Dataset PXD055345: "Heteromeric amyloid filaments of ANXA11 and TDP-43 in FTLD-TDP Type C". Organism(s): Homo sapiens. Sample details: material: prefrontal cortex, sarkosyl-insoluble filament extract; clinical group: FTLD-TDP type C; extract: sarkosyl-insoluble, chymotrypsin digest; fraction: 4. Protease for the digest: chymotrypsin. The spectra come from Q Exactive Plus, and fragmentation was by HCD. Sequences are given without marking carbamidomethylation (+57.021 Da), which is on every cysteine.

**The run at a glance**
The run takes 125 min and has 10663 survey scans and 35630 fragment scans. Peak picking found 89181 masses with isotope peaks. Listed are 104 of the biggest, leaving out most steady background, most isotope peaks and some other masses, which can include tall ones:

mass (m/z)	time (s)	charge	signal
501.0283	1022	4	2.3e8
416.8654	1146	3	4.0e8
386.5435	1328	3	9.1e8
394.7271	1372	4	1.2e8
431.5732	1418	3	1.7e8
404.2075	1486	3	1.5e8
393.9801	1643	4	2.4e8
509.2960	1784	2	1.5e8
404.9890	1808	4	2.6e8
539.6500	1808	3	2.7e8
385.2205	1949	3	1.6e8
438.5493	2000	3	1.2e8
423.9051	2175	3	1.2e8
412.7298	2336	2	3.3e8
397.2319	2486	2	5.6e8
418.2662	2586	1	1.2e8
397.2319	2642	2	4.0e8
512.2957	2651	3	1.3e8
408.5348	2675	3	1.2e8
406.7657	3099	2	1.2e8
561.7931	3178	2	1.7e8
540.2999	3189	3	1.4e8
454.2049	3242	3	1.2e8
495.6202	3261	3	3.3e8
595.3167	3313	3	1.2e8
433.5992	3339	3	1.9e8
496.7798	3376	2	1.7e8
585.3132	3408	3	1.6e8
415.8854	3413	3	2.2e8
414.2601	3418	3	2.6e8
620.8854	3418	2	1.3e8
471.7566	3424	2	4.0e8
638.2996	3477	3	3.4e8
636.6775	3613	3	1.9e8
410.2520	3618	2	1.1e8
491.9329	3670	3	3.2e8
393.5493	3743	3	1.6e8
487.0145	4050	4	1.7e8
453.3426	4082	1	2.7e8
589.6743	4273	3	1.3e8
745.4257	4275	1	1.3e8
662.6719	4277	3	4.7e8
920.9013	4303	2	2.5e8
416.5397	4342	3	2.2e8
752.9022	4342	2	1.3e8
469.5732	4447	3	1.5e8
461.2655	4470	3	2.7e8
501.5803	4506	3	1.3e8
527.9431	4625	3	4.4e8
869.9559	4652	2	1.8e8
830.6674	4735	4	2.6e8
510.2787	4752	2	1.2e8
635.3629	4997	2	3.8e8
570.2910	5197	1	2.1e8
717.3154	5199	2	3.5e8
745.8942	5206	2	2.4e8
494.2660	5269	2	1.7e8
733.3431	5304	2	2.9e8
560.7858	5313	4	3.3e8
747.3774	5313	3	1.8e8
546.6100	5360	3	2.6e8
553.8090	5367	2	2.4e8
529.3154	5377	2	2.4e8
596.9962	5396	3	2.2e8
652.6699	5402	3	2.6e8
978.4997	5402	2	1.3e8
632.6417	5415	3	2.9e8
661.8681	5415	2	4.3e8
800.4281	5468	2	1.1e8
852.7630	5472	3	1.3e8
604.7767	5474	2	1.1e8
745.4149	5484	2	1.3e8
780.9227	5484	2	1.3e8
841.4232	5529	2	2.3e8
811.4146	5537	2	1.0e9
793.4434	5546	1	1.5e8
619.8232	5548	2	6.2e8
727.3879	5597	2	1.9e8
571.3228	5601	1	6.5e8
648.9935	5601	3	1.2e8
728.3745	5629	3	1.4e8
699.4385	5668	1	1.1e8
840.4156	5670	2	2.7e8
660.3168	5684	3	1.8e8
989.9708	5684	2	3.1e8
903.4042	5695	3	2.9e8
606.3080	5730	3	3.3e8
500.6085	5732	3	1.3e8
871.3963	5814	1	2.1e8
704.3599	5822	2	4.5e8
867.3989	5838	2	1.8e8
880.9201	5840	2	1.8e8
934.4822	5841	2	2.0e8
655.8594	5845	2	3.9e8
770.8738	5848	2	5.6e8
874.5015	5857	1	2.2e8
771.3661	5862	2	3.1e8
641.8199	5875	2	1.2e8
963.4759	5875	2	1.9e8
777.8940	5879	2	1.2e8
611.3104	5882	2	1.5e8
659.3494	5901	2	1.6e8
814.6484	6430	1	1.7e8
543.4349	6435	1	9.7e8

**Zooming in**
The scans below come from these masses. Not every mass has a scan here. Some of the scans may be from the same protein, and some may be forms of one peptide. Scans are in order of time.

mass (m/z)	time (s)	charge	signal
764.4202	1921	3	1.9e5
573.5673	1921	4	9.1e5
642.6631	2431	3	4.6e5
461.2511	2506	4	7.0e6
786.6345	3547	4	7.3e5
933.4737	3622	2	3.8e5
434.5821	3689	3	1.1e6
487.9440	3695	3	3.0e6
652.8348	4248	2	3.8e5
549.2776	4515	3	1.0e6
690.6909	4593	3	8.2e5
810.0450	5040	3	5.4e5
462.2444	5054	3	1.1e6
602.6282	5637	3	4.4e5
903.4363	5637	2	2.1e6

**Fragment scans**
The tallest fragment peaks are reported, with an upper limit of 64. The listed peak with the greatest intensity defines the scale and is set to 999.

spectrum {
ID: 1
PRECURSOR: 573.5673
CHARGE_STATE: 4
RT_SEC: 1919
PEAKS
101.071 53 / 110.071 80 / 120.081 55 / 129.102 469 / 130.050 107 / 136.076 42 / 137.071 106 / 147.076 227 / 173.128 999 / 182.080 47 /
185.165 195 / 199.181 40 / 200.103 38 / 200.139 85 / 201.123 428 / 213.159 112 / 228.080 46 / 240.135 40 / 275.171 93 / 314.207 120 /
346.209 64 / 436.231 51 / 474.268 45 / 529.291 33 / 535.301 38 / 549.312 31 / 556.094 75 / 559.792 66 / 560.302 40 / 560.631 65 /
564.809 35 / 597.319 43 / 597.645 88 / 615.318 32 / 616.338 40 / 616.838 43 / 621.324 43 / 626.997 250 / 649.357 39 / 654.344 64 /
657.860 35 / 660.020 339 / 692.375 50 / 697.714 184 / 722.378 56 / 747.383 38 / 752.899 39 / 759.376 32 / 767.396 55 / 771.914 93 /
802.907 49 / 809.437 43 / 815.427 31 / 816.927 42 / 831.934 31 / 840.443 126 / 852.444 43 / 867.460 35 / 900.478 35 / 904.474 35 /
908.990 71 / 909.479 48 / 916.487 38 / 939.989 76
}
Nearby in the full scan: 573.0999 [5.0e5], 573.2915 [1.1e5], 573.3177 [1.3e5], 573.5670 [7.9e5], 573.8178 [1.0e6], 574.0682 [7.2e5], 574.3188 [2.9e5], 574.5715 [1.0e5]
Fragment ions: 147.076 = y1, 275.171 = y2, 346.209 = y3, 474.268 = y4, 529.291 = y10++, 657.860 = y12++, 722.378 = y13++, 771.914 = y14++, 840.443 = y15++, 560.631 = y15+++, 904.474 = y16++, 939.989 = y17++, 626.997 = y17+++, 660.020 = y18+++, 697.714 = y19+++, 201.123 = b2, 314.207 = b3, 649.357 = b18+++, 130.050 = y1-NH3, 831.934 = y15-NH3++, 173.128 = a2, 185.165 = internal-IV-CO, 200.103 = internal-AQ, 200.139 = internal-AK, 213.159 = internal-IV, 436.231 = internal-VAQH, 101.071 = imm(Q), 110.071 = imm(H)
Leading candidate: SLIVAQHVEKEGGKNNIQAKQ
Confidence: 0.99
From: Golgin subfamily A member 4 (GOLGA4, Q13439)

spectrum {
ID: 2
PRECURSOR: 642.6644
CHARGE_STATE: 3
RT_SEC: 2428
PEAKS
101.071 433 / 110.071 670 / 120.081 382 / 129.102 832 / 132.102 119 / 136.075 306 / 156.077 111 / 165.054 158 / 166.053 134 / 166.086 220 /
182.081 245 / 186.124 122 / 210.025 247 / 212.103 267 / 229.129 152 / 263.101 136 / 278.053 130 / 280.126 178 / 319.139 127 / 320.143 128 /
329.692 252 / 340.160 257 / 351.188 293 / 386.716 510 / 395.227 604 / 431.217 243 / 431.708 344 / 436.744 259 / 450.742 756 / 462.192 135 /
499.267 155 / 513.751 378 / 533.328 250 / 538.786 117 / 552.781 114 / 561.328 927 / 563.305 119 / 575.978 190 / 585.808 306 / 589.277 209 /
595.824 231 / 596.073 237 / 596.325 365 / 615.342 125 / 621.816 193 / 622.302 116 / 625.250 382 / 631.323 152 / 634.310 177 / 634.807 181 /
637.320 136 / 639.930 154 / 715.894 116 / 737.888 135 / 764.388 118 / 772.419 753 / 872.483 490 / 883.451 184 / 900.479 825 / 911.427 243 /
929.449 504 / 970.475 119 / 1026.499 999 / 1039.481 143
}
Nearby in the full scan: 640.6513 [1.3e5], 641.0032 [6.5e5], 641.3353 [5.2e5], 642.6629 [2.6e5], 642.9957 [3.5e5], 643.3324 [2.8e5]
Fragment ions: 166.086 = y1, 280.126 = y2, 589.277 = y5, 929.449 = y9, 1026.499 = y10, 513.751 = y10++, 634.807 = y12++, 351.188 = b3, 561.328 = b5, 329.692 = b6++, 772.419 = b7, 386.716 = b7++, 900.479 = b8, 450.742 = b8++, 499.267 = b9++, 737.888 = b14++, 263.101 = y2-NH3, 911.427 = y9-H2O, 431.217 = b4-NH3, 883.451 = b8-NH3, 538.786 = b10-H2O++, 533.328 = a5, 872.483 = a8, 212.103 = internal-PN, 340.160 = internal-PNQ, 101.071 = imm(Q), 110.071 = imm(H), 120.081 = imm(F)
Leading candidate: GHRPIPNQPPTAAHTANF
Confidence: 0.99
From: ATP-citrate synthase (ACLY, P53396)

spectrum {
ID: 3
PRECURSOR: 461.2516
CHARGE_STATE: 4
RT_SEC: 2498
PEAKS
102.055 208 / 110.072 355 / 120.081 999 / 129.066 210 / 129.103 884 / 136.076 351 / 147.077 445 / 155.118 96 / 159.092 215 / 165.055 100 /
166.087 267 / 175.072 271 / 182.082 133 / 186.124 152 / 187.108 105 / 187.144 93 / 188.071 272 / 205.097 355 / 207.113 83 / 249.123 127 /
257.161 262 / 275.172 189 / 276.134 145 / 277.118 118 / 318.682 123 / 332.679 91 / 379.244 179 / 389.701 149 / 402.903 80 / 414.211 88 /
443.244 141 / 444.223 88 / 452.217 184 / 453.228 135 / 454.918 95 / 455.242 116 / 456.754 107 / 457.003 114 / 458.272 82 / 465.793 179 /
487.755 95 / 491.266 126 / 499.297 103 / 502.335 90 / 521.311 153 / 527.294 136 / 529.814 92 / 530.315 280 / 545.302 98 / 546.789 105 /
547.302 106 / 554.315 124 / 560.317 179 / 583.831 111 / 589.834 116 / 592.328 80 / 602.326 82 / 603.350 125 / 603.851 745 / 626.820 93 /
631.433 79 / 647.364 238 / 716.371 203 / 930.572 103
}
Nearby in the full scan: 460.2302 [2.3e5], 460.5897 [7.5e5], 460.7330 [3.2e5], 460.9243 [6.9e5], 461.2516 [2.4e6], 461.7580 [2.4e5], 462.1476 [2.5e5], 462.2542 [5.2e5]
Fragment ions: 182.082 = y1, 589.834 = y9++, 414.211 = b3, 527.294 = b4, 332.679 = b5++, 389.701 = b6++, 554.315 = b13+++, 147.077 = y2-NH3++, 499.297 = a4, 456.754 = prec-H2O++++, 457.003 = prec-NH3++++, 102.055 = imm(E), 110.072 = imm(H), 136.076 = imm(Y)
Leading candidate: REQIHNLEDRLKKY
Confidence: 0.70
From: Golgin subfamily A member 4 (GOLGA4, Q13439), if the peptide is right

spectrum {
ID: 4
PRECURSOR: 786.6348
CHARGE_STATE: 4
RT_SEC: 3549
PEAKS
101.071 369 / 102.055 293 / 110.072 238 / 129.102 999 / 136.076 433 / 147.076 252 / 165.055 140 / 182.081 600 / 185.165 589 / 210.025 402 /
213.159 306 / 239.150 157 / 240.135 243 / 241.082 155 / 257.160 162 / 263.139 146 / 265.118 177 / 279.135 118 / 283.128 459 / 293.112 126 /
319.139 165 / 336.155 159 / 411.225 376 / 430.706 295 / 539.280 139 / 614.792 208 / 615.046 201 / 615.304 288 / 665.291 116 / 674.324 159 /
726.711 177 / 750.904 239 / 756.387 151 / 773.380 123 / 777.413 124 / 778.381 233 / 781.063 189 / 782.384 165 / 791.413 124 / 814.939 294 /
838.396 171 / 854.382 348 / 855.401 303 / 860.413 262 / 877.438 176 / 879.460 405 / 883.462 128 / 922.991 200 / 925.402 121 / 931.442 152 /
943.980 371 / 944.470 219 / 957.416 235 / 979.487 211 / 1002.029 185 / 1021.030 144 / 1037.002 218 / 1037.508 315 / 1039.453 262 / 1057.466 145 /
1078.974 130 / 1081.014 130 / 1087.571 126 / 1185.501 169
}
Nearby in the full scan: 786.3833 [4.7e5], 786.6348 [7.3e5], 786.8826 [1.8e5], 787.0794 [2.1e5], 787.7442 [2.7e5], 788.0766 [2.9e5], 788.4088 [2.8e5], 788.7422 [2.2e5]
Fragment ions: 182.081 = y1, 283.128 = y2, 411.225 = y3, 539.280 = y4, 855.401 = y7, 1185.501 = y10, 213.159 = b2, 750.904 = b14++, 814.939 = b15++, 879.460 = b16++, 943.980 = b17++, 979.487 = b18++, 1037.002 = b19++, 782.384 = b22+++, 265.118 = y2-H2O, 185.165 = a2, 336.155 = internal-AYT, 101.071 = imm(Q), 102.055 = imm(E), 136.076 = imm(Y), 1037.508 = b19++ isotope
Leading candidate: IVPRSAKNVAAYTEQEEADSQGCVQKTY as its M+1 isotope
Confidence: 0.90
From: Golgin subfamily A member 4 (GOLGA4, Q13439)

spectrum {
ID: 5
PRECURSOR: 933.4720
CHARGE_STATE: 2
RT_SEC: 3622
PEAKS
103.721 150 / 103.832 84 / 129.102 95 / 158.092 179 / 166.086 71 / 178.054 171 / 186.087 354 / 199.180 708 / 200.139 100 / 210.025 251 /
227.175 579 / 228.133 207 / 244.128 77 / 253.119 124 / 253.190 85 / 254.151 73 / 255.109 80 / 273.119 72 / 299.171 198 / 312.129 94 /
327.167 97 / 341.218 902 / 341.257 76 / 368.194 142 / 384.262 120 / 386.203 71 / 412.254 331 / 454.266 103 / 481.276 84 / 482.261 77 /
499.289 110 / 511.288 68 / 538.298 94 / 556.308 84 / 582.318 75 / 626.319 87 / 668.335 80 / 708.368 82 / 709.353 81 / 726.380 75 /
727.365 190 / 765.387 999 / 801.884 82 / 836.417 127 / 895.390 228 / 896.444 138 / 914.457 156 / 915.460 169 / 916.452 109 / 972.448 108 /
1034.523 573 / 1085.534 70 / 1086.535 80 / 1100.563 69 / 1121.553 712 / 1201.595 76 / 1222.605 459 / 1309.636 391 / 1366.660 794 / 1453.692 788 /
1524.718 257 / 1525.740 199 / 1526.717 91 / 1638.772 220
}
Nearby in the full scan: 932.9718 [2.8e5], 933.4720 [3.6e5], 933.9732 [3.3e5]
Fragment ions: 166.086 = y1, 253.119 = y2, 668.335 = y6, 765.387 = y7, 836.417 = y8, 1034.523 = y10, 1121.553 = y11, 1222.605 = y12, 1309.636 = y13, 1366.660 = y14, 1453.692 = y15, 1524.718 = y16, 1638.772 = y17, 227.175 = b2, 341.218 = b3, 412.254 = b4, 499.289 = b5, 556.308 = b6, 1100.563 = b12, 916.452 = y9-NH3, 481.276 = b5-H2O, 482.261 = b5-NH3, 538.298 = b6-H2O, 626.319 = b7-NH3, 726.380 = b8-H2O, 727.365 = b8-NH3, 914.457 = b10-H2O, 199.180 = a2, 384.262 = a4, 158.092 = internal-NA-CO, 186.087 = internal-NA, 200.139 = internal-LN-CO, 228.133 = internal-LN, 255.109 = internal-NAS-H2O, 273.119 = internal-NAS, 299.171 = internal-LNA, 386.203 = internal-LNAS, 915.460 = b10-H2O isotope
Leading candidate: LLNASGSTSTPAPSRTASF as its M+1 isotope
Confidence: 0.99
From: ATP-citrate synthase (ACLY, P53396)

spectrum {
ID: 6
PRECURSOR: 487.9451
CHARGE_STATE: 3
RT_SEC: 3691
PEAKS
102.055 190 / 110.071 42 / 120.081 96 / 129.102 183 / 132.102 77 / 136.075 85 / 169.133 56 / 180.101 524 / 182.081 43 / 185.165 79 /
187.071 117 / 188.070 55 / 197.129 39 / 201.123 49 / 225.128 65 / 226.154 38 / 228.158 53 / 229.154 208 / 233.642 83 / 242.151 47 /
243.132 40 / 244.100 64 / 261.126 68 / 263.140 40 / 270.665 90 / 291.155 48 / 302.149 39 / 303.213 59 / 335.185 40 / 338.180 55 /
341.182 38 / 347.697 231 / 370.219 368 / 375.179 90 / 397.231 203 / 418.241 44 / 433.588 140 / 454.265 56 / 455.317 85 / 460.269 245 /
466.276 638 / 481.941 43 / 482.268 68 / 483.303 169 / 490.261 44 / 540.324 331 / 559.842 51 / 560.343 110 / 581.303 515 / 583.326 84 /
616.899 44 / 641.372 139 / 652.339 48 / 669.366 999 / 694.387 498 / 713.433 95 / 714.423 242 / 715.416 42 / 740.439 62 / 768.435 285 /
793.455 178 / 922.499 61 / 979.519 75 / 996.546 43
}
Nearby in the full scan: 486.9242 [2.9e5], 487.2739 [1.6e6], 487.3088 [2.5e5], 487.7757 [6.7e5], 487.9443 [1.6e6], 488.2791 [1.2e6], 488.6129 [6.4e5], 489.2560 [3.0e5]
Fragment ions: 182.081 = y1, 338.180 = y2, 466.276 = y3, 233.642 = y3++, 581.303 = y4, 291.155 = y4++, 694.387 = y5, 347.697 = y5++, 793.455 = y6, 397.231 = y6++, 922.499 = y7, 979.519 = y8, 490.261 = y8++, 370.219 = b3, 483.303 = b4, 540.324 = b5, 270.665 = b5++, 669.366 = b6, 335.185 = b6++, 768.435 = b7, 996.546 = b9, 225.128 = y3-NH3++, 120.081 = b2-NH3++, 652.339 = b6-NH3, 641.372 = a6, 740.439 = a7, 481.941 = prec-H2O+++, 482.268 = prec-NH3+++, 187.071 = internal-GE, 102.055 = imm(E), 136.075 = imm(Y)
Leading candidate: RVNIGEVLDKRY
Confidence: 0.99
From: Serine/threonine-protein kinase PRP4 homolog (PRP4K, Q13523)

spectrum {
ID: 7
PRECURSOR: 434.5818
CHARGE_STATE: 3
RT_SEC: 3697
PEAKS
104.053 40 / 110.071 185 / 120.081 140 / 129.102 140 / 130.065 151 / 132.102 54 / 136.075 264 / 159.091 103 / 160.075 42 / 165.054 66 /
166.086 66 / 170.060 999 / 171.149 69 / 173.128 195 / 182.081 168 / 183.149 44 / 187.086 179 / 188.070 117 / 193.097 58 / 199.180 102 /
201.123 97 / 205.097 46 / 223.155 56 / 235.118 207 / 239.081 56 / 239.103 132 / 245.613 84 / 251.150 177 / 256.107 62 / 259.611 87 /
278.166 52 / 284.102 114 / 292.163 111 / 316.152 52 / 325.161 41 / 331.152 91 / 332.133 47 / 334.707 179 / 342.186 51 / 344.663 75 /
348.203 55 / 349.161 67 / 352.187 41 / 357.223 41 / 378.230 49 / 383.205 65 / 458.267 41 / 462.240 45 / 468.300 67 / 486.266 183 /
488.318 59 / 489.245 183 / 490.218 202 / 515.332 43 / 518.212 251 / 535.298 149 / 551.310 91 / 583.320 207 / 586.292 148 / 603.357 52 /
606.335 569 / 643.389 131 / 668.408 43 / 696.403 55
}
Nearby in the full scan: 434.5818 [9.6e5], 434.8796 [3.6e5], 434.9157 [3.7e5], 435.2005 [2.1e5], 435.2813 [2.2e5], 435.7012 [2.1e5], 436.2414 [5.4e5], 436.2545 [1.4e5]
Fragment ions: 166.086 = y1, 535.298 = y4, 606.335 = y5, 551.310 = y9++, 201.123 = b2, 357.223 = b3, 486.266 = b4, 583.320 = b5, 292.163 = b5++, 696.403 = b6, 173.128 = a2, 668.408 = a6, 342.186 = internal-ANR, 383.205 = internal-REP, 120.081 = imm(F)
Leading candidate: SIREPIANRVF
Confidence: 0.99
From: NAD kinase 2, mitochondrial (NADK2, Q4G0N4)

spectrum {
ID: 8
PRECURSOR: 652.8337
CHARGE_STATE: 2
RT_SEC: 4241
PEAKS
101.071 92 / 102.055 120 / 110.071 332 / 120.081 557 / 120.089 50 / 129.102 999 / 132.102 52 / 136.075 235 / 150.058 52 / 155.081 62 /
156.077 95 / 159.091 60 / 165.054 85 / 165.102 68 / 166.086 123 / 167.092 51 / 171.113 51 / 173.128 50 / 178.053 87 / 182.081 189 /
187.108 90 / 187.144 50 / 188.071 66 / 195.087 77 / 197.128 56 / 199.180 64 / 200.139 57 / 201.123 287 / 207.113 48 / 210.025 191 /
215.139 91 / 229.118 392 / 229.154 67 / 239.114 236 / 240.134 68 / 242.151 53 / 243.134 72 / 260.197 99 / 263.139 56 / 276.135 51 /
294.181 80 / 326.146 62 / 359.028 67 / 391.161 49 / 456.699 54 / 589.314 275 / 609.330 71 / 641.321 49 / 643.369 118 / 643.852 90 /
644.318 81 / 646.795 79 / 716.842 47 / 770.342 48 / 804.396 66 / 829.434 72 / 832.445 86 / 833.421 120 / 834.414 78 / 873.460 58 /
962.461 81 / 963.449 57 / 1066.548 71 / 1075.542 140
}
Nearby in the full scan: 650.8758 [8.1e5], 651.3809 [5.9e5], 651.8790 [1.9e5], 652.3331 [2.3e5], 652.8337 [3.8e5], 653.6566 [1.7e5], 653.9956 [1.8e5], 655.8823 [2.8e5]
Fragment ions: 166.086 = y1, 294.181 = y2, 832.445 = y7, 1066.548 = y9, 239.114 = b2, 326.146 = b3, 770.342 = b7, 644.318 = prec-NH3++, 101.071 = imm(Q), 102.055 = imm(E), 110.071 = imm(H), 120.081 = imm(F)
Leading candidate: THSFPEALQKF
Confidence: 0.99
From: NAD kinase 2, mitochondrial (NADK2, Q4G0N4)

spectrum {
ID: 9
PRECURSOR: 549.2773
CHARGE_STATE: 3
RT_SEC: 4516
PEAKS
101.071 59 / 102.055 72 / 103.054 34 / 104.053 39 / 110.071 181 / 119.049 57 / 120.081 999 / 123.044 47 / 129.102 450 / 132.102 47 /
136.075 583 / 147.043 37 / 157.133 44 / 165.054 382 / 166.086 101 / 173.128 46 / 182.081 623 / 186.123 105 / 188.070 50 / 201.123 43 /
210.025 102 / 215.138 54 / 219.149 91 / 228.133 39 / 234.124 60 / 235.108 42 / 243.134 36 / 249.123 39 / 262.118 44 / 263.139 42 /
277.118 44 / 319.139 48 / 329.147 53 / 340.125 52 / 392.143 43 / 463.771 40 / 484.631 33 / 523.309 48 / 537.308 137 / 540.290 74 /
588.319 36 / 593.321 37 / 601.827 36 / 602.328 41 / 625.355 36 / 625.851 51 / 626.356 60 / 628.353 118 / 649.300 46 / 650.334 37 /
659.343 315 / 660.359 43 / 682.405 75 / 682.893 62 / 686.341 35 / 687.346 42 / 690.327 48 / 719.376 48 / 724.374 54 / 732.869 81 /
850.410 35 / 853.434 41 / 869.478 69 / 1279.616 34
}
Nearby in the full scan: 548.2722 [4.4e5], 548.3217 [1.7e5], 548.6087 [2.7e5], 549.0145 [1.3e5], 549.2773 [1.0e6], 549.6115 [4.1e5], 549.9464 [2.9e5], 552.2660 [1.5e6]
Fragment ions: 182.081 = y1, 329.147 = y2, 186.123 = b2, 463.771 = b9++, 537.308 = b10++, 601.827 = b11++, 659.343 = b12++, 732.869 = b13++, 593.321 = b11-NH3++, 650.334 = b12-H2O++, 724.374 = b13-NH3++, 215.138 = internal-EL-CO, 228.133 = internal-LN, 234.124 = internal-NF-CO, 243.134 = internal-EL, 249.123 = internal-FE-CO, 262.118 = internal-NF, 277.118 = internal-FE, 392.143 = internal-FED, 102.055 = imm(E), 120.081 = imm(F), 136.075 = imm(Y), 602.328 = b11++ isotope
Leading candidate: GKKGKAELNFEDFY
Confidence: 0.90
From: Calcium uptake protein 3, mitochondrial (MICU3, Q86XE3)

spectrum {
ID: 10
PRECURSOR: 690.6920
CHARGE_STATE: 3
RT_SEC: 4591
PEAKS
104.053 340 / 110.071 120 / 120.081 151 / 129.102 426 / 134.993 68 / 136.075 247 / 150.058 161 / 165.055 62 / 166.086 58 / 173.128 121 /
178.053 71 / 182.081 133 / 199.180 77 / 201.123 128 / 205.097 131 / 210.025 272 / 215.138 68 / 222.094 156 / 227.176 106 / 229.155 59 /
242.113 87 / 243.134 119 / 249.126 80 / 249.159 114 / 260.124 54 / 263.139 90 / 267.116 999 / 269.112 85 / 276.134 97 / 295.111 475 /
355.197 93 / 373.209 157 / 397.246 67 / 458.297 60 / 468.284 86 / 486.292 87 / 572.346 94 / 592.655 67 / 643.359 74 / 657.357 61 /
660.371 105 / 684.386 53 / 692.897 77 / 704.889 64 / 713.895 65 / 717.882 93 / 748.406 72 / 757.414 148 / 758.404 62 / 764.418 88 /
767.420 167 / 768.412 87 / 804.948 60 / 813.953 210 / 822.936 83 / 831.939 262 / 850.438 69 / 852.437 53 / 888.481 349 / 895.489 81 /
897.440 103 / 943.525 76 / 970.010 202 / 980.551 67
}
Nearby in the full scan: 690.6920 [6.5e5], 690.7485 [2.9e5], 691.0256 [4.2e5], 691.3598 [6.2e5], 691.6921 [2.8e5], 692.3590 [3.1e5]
Fragment ions: 150.058 = y1, 249.126 = y2, 660.371 = y11++, 717.882 = y12++, 767.420 = y13++, 831.939 = y14++, 888.481 = y15++, 592.655 = y15+++, 970.010 = y16++, 295.111 = b2, 822.936 = y14-H2O++, 852.437 = b14-NH3++, 267.116 = a2, 173.128 = internal-VT-CO, 201.123 = internal-VT, 215.138 = internal-IE-CO, 243.134 = internal-IE, 104.053 = imm(M), 136.075 = imm(Y)
Leading candidate: MYIEVDKVTEREKVTVM
Confidence: 0.99
From: Serine/threonine-protein kinase PRP4 homolog (PRP4K, Q13523)

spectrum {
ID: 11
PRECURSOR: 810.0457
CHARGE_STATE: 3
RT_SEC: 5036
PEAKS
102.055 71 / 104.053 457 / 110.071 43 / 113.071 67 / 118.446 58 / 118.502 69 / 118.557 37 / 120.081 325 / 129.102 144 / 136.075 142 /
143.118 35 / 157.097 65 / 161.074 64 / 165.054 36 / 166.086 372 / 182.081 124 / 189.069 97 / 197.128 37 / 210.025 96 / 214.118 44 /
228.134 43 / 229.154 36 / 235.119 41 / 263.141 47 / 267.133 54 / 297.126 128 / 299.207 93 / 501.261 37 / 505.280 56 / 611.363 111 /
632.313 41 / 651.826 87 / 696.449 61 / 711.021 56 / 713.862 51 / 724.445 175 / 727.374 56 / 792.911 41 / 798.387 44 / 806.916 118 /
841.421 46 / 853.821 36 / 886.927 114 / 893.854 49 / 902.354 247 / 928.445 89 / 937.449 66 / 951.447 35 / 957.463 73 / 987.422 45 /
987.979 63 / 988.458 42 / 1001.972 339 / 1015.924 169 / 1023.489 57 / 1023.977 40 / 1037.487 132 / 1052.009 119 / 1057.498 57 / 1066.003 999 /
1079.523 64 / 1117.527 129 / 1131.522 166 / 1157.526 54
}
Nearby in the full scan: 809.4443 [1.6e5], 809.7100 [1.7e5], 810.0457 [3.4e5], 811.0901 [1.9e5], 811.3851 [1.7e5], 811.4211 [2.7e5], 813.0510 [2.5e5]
Fragment ions: 166.086 = y1, 297.126 = y2, 501.261 = b4, 957.463 = b9, 1157.526 = b11, 713.862 = b13++, 806.916 = b15++, 886.927 = b16++, 937.449 = b17++, 1001.972 = b18++, 1037.487 = b19++, 1066.003 = b20++, 1131.522 = b21++, 928.445 = b17-H2O++, 1057.498 = b20-NH3++, 161.074 = internal-GM-CO, 189.069 = internal-GM, 102.055 = imm(E), 104.053 = imm(M), 120.081 = imm(F)
Leading candidate: ARLCPNSTGAEIRSVCTEAGMF as its M+1 isotope
Confidence: 0.99
From: 26S proteasome regulatory subunit 7 (PSMC2, P35998)

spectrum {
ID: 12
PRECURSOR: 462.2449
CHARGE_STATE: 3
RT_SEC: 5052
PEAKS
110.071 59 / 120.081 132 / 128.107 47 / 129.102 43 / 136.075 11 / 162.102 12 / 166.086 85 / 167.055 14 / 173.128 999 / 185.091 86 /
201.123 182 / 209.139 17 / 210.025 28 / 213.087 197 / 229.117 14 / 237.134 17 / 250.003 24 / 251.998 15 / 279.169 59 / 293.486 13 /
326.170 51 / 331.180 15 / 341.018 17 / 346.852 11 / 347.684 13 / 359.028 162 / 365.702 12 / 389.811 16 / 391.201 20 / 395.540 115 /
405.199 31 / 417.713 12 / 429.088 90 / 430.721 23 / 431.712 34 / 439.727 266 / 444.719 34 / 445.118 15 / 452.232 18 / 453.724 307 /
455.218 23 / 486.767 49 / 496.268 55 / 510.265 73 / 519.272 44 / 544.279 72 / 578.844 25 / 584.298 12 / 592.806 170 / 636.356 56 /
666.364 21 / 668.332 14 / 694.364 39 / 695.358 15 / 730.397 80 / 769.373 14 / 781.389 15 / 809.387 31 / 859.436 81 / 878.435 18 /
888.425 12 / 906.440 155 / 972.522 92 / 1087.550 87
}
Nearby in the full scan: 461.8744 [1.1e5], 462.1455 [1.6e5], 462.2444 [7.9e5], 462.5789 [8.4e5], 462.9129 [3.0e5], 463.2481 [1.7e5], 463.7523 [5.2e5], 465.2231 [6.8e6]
Fragment ions: 166.086 = y1, 279.169 = y2, 730.397 = y6, 365.702 = y6++, 859.436 = y7, 972.522 = y8, 486.767 = y8++, 1087.550 = y9, 544.279 = y9++, 592.806 = y10++, 395.540 = y10+++, 201.123 = b2, 173.128 = a2, 185.091 = internal-PD-CO, 213.087 = internal-PD, 229.117 = internal-DL, 326.170 = internal-LPD, 452.232 = internal-GRTH, 668.332 = internal-PDLEGR, 110.071 = imm(H), 120.081 = imm(F)
Leading candidate: SLPDLEGRTHIF
Confidence: 0.99
From: 26S proteasome regulatory subunit 7 (PSMC2, P35998)

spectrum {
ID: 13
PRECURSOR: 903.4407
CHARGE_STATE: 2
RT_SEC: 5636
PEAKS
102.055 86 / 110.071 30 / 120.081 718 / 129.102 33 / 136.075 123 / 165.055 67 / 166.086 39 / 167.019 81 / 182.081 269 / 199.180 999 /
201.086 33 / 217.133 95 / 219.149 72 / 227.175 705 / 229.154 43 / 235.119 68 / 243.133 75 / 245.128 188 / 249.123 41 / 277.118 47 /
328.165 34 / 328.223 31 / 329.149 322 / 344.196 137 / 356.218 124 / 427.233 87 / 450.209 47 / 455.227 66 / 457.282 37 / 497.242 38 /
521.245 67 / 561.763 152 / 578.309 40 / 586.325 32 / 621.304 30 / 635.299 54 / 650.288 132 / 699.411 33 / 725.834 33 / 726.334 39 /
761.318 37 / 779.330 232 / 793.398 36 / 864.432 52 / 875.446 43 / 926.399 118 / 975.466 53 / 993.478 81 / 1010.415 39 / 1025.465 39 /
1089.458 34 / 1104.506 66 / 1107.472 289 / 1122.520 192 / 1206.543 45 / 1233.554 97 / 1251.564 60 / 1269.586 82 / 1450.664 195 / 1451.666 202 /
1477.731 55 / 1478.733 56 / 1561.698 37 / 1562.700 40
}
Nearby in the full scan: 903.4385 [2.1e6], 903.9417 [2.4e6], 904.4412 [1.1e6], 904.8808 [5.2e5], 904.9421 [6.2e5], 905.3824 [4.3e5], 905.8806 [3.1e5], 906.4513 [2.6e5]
Fragment ions: 182.081 = y1, 329.149 = y2, 1010.415 = y8, 1107.472 = y9, 1206.543 = y10, 1450.664 = y12, 725.834 = y12++, 227.175 = b2, 356.218 = b3, 699.411 = b6, 1477.731 = b13, 1089.458 = y9-H2O, 1561.698 = y13-H2O, 199.180 = a2, 328.223 = a3, 201.086 = internal-AE, 217.133 = internal-PF-CO, 235.119 = internal-PH, 243.133 = internal-IE, 245.128 = internal-PF, 249.123 = internal-EF-CO, 277.118 = internal-EF, 344.196 = internal-PFV, 450.209 = internal-PHSQ, 521.245 = internal-PHSQA, 578.309 = internal-PFVPH, 650.288 = internal-PHSQAE, 102.055 = imm(E), 110.071 = imm(H), 120.081 = imm(F), 136.075 = imm(Y), 726.334 = y12++ isotope, 1451.666 = y12 isotope, 1478.733 = b13 isotope, 1562.700 = y13-H2O isotope
Leading candidate: LIEPFVPHSQAEEFY
Confidence: 0.99
From: ATP-citrate synthase (ACLY, P53396)

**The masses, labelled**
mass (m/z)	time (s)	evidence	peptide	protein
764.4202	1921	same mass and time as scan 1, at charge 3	SLIVAQHVEKEGGKNNIQAKQ	GOLGA4
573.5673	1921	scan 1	SLIVAQHVEKEGGKNNIQAKQ	GOLGA4
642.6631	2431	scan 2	GHRPIPNQPPTAAHTANF	ACLY
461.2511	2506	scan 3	REQIHNLEDRLKKY (uncertain)	GOLGA4, if the peptide is right
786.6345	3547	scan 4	IVPRSAKNVAAYTEQEEADSQGCVQKTY as its M+1 isotope	GOLGA4
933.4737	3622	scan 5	LLNASGSTSTPAPSRTASF as its M+1 isotope	ACLY
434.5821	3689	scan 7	SIREPIANRVF	NADK2
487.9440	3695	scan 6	RVNIGEVLDKRY	PRP4K
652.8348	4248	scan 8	THSFPEALQKF	NADK2
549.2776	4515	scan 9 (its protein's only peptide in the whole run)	GKKGKAELNFEDFY	MICU3 (rests on one peptide)
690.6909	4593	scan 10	MYIEVDKVTEREKVTVM	PRP4K
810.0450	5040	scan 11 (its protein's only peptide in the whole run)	ARLCPNSTGAEIRSVCTEAGMF as its M+1 isotope	PSMC2 (rests on one peptide)
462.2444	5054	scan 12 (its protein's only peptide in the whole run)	SLPDLEGRTHIF	PSMC2 (rests on one peptide)
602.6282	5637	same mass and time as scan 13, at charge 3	LIEPFVPHSQAEEFY	ACLY
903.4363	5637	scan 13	LIEPFVPHSQAEEFY	ACLY

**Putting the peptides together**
- Scans 1 and 4: 2 peptides of Golgin subfamily A member 4 (GOLGA4, Q13439). These scans cover residues 1707-1734 and 1809-1829 of its 2230 residues. Scan 3 may belong here too.
- Scans 2, 5 and 13: 3 peptides of ATP-citrate synthase (ACLY, P53396). These scans cover residues 106-120 and 420-456 of its 1101 residues.
- Scans 6 and 10: 2 peptides of Serine/threonine-protein kinase PRP4 homolog (PRP4K, Q13523). These scans cover residues 676-687 and 930-946 of its 1007 residues.
- Scans 7 and 8: 2 peptides of NAD kinase 2, mitochondrial (NADK2, Q4G0N4). These scans cover residues 199-209 and 376-386 of its 442 residues.
- Scans 11 and 12: 2 peptides of 26S proteasome regulatory subunit 7 (PSMC2, P35998). These scans cover residues 344-355 and 374-395 of its 433 residues.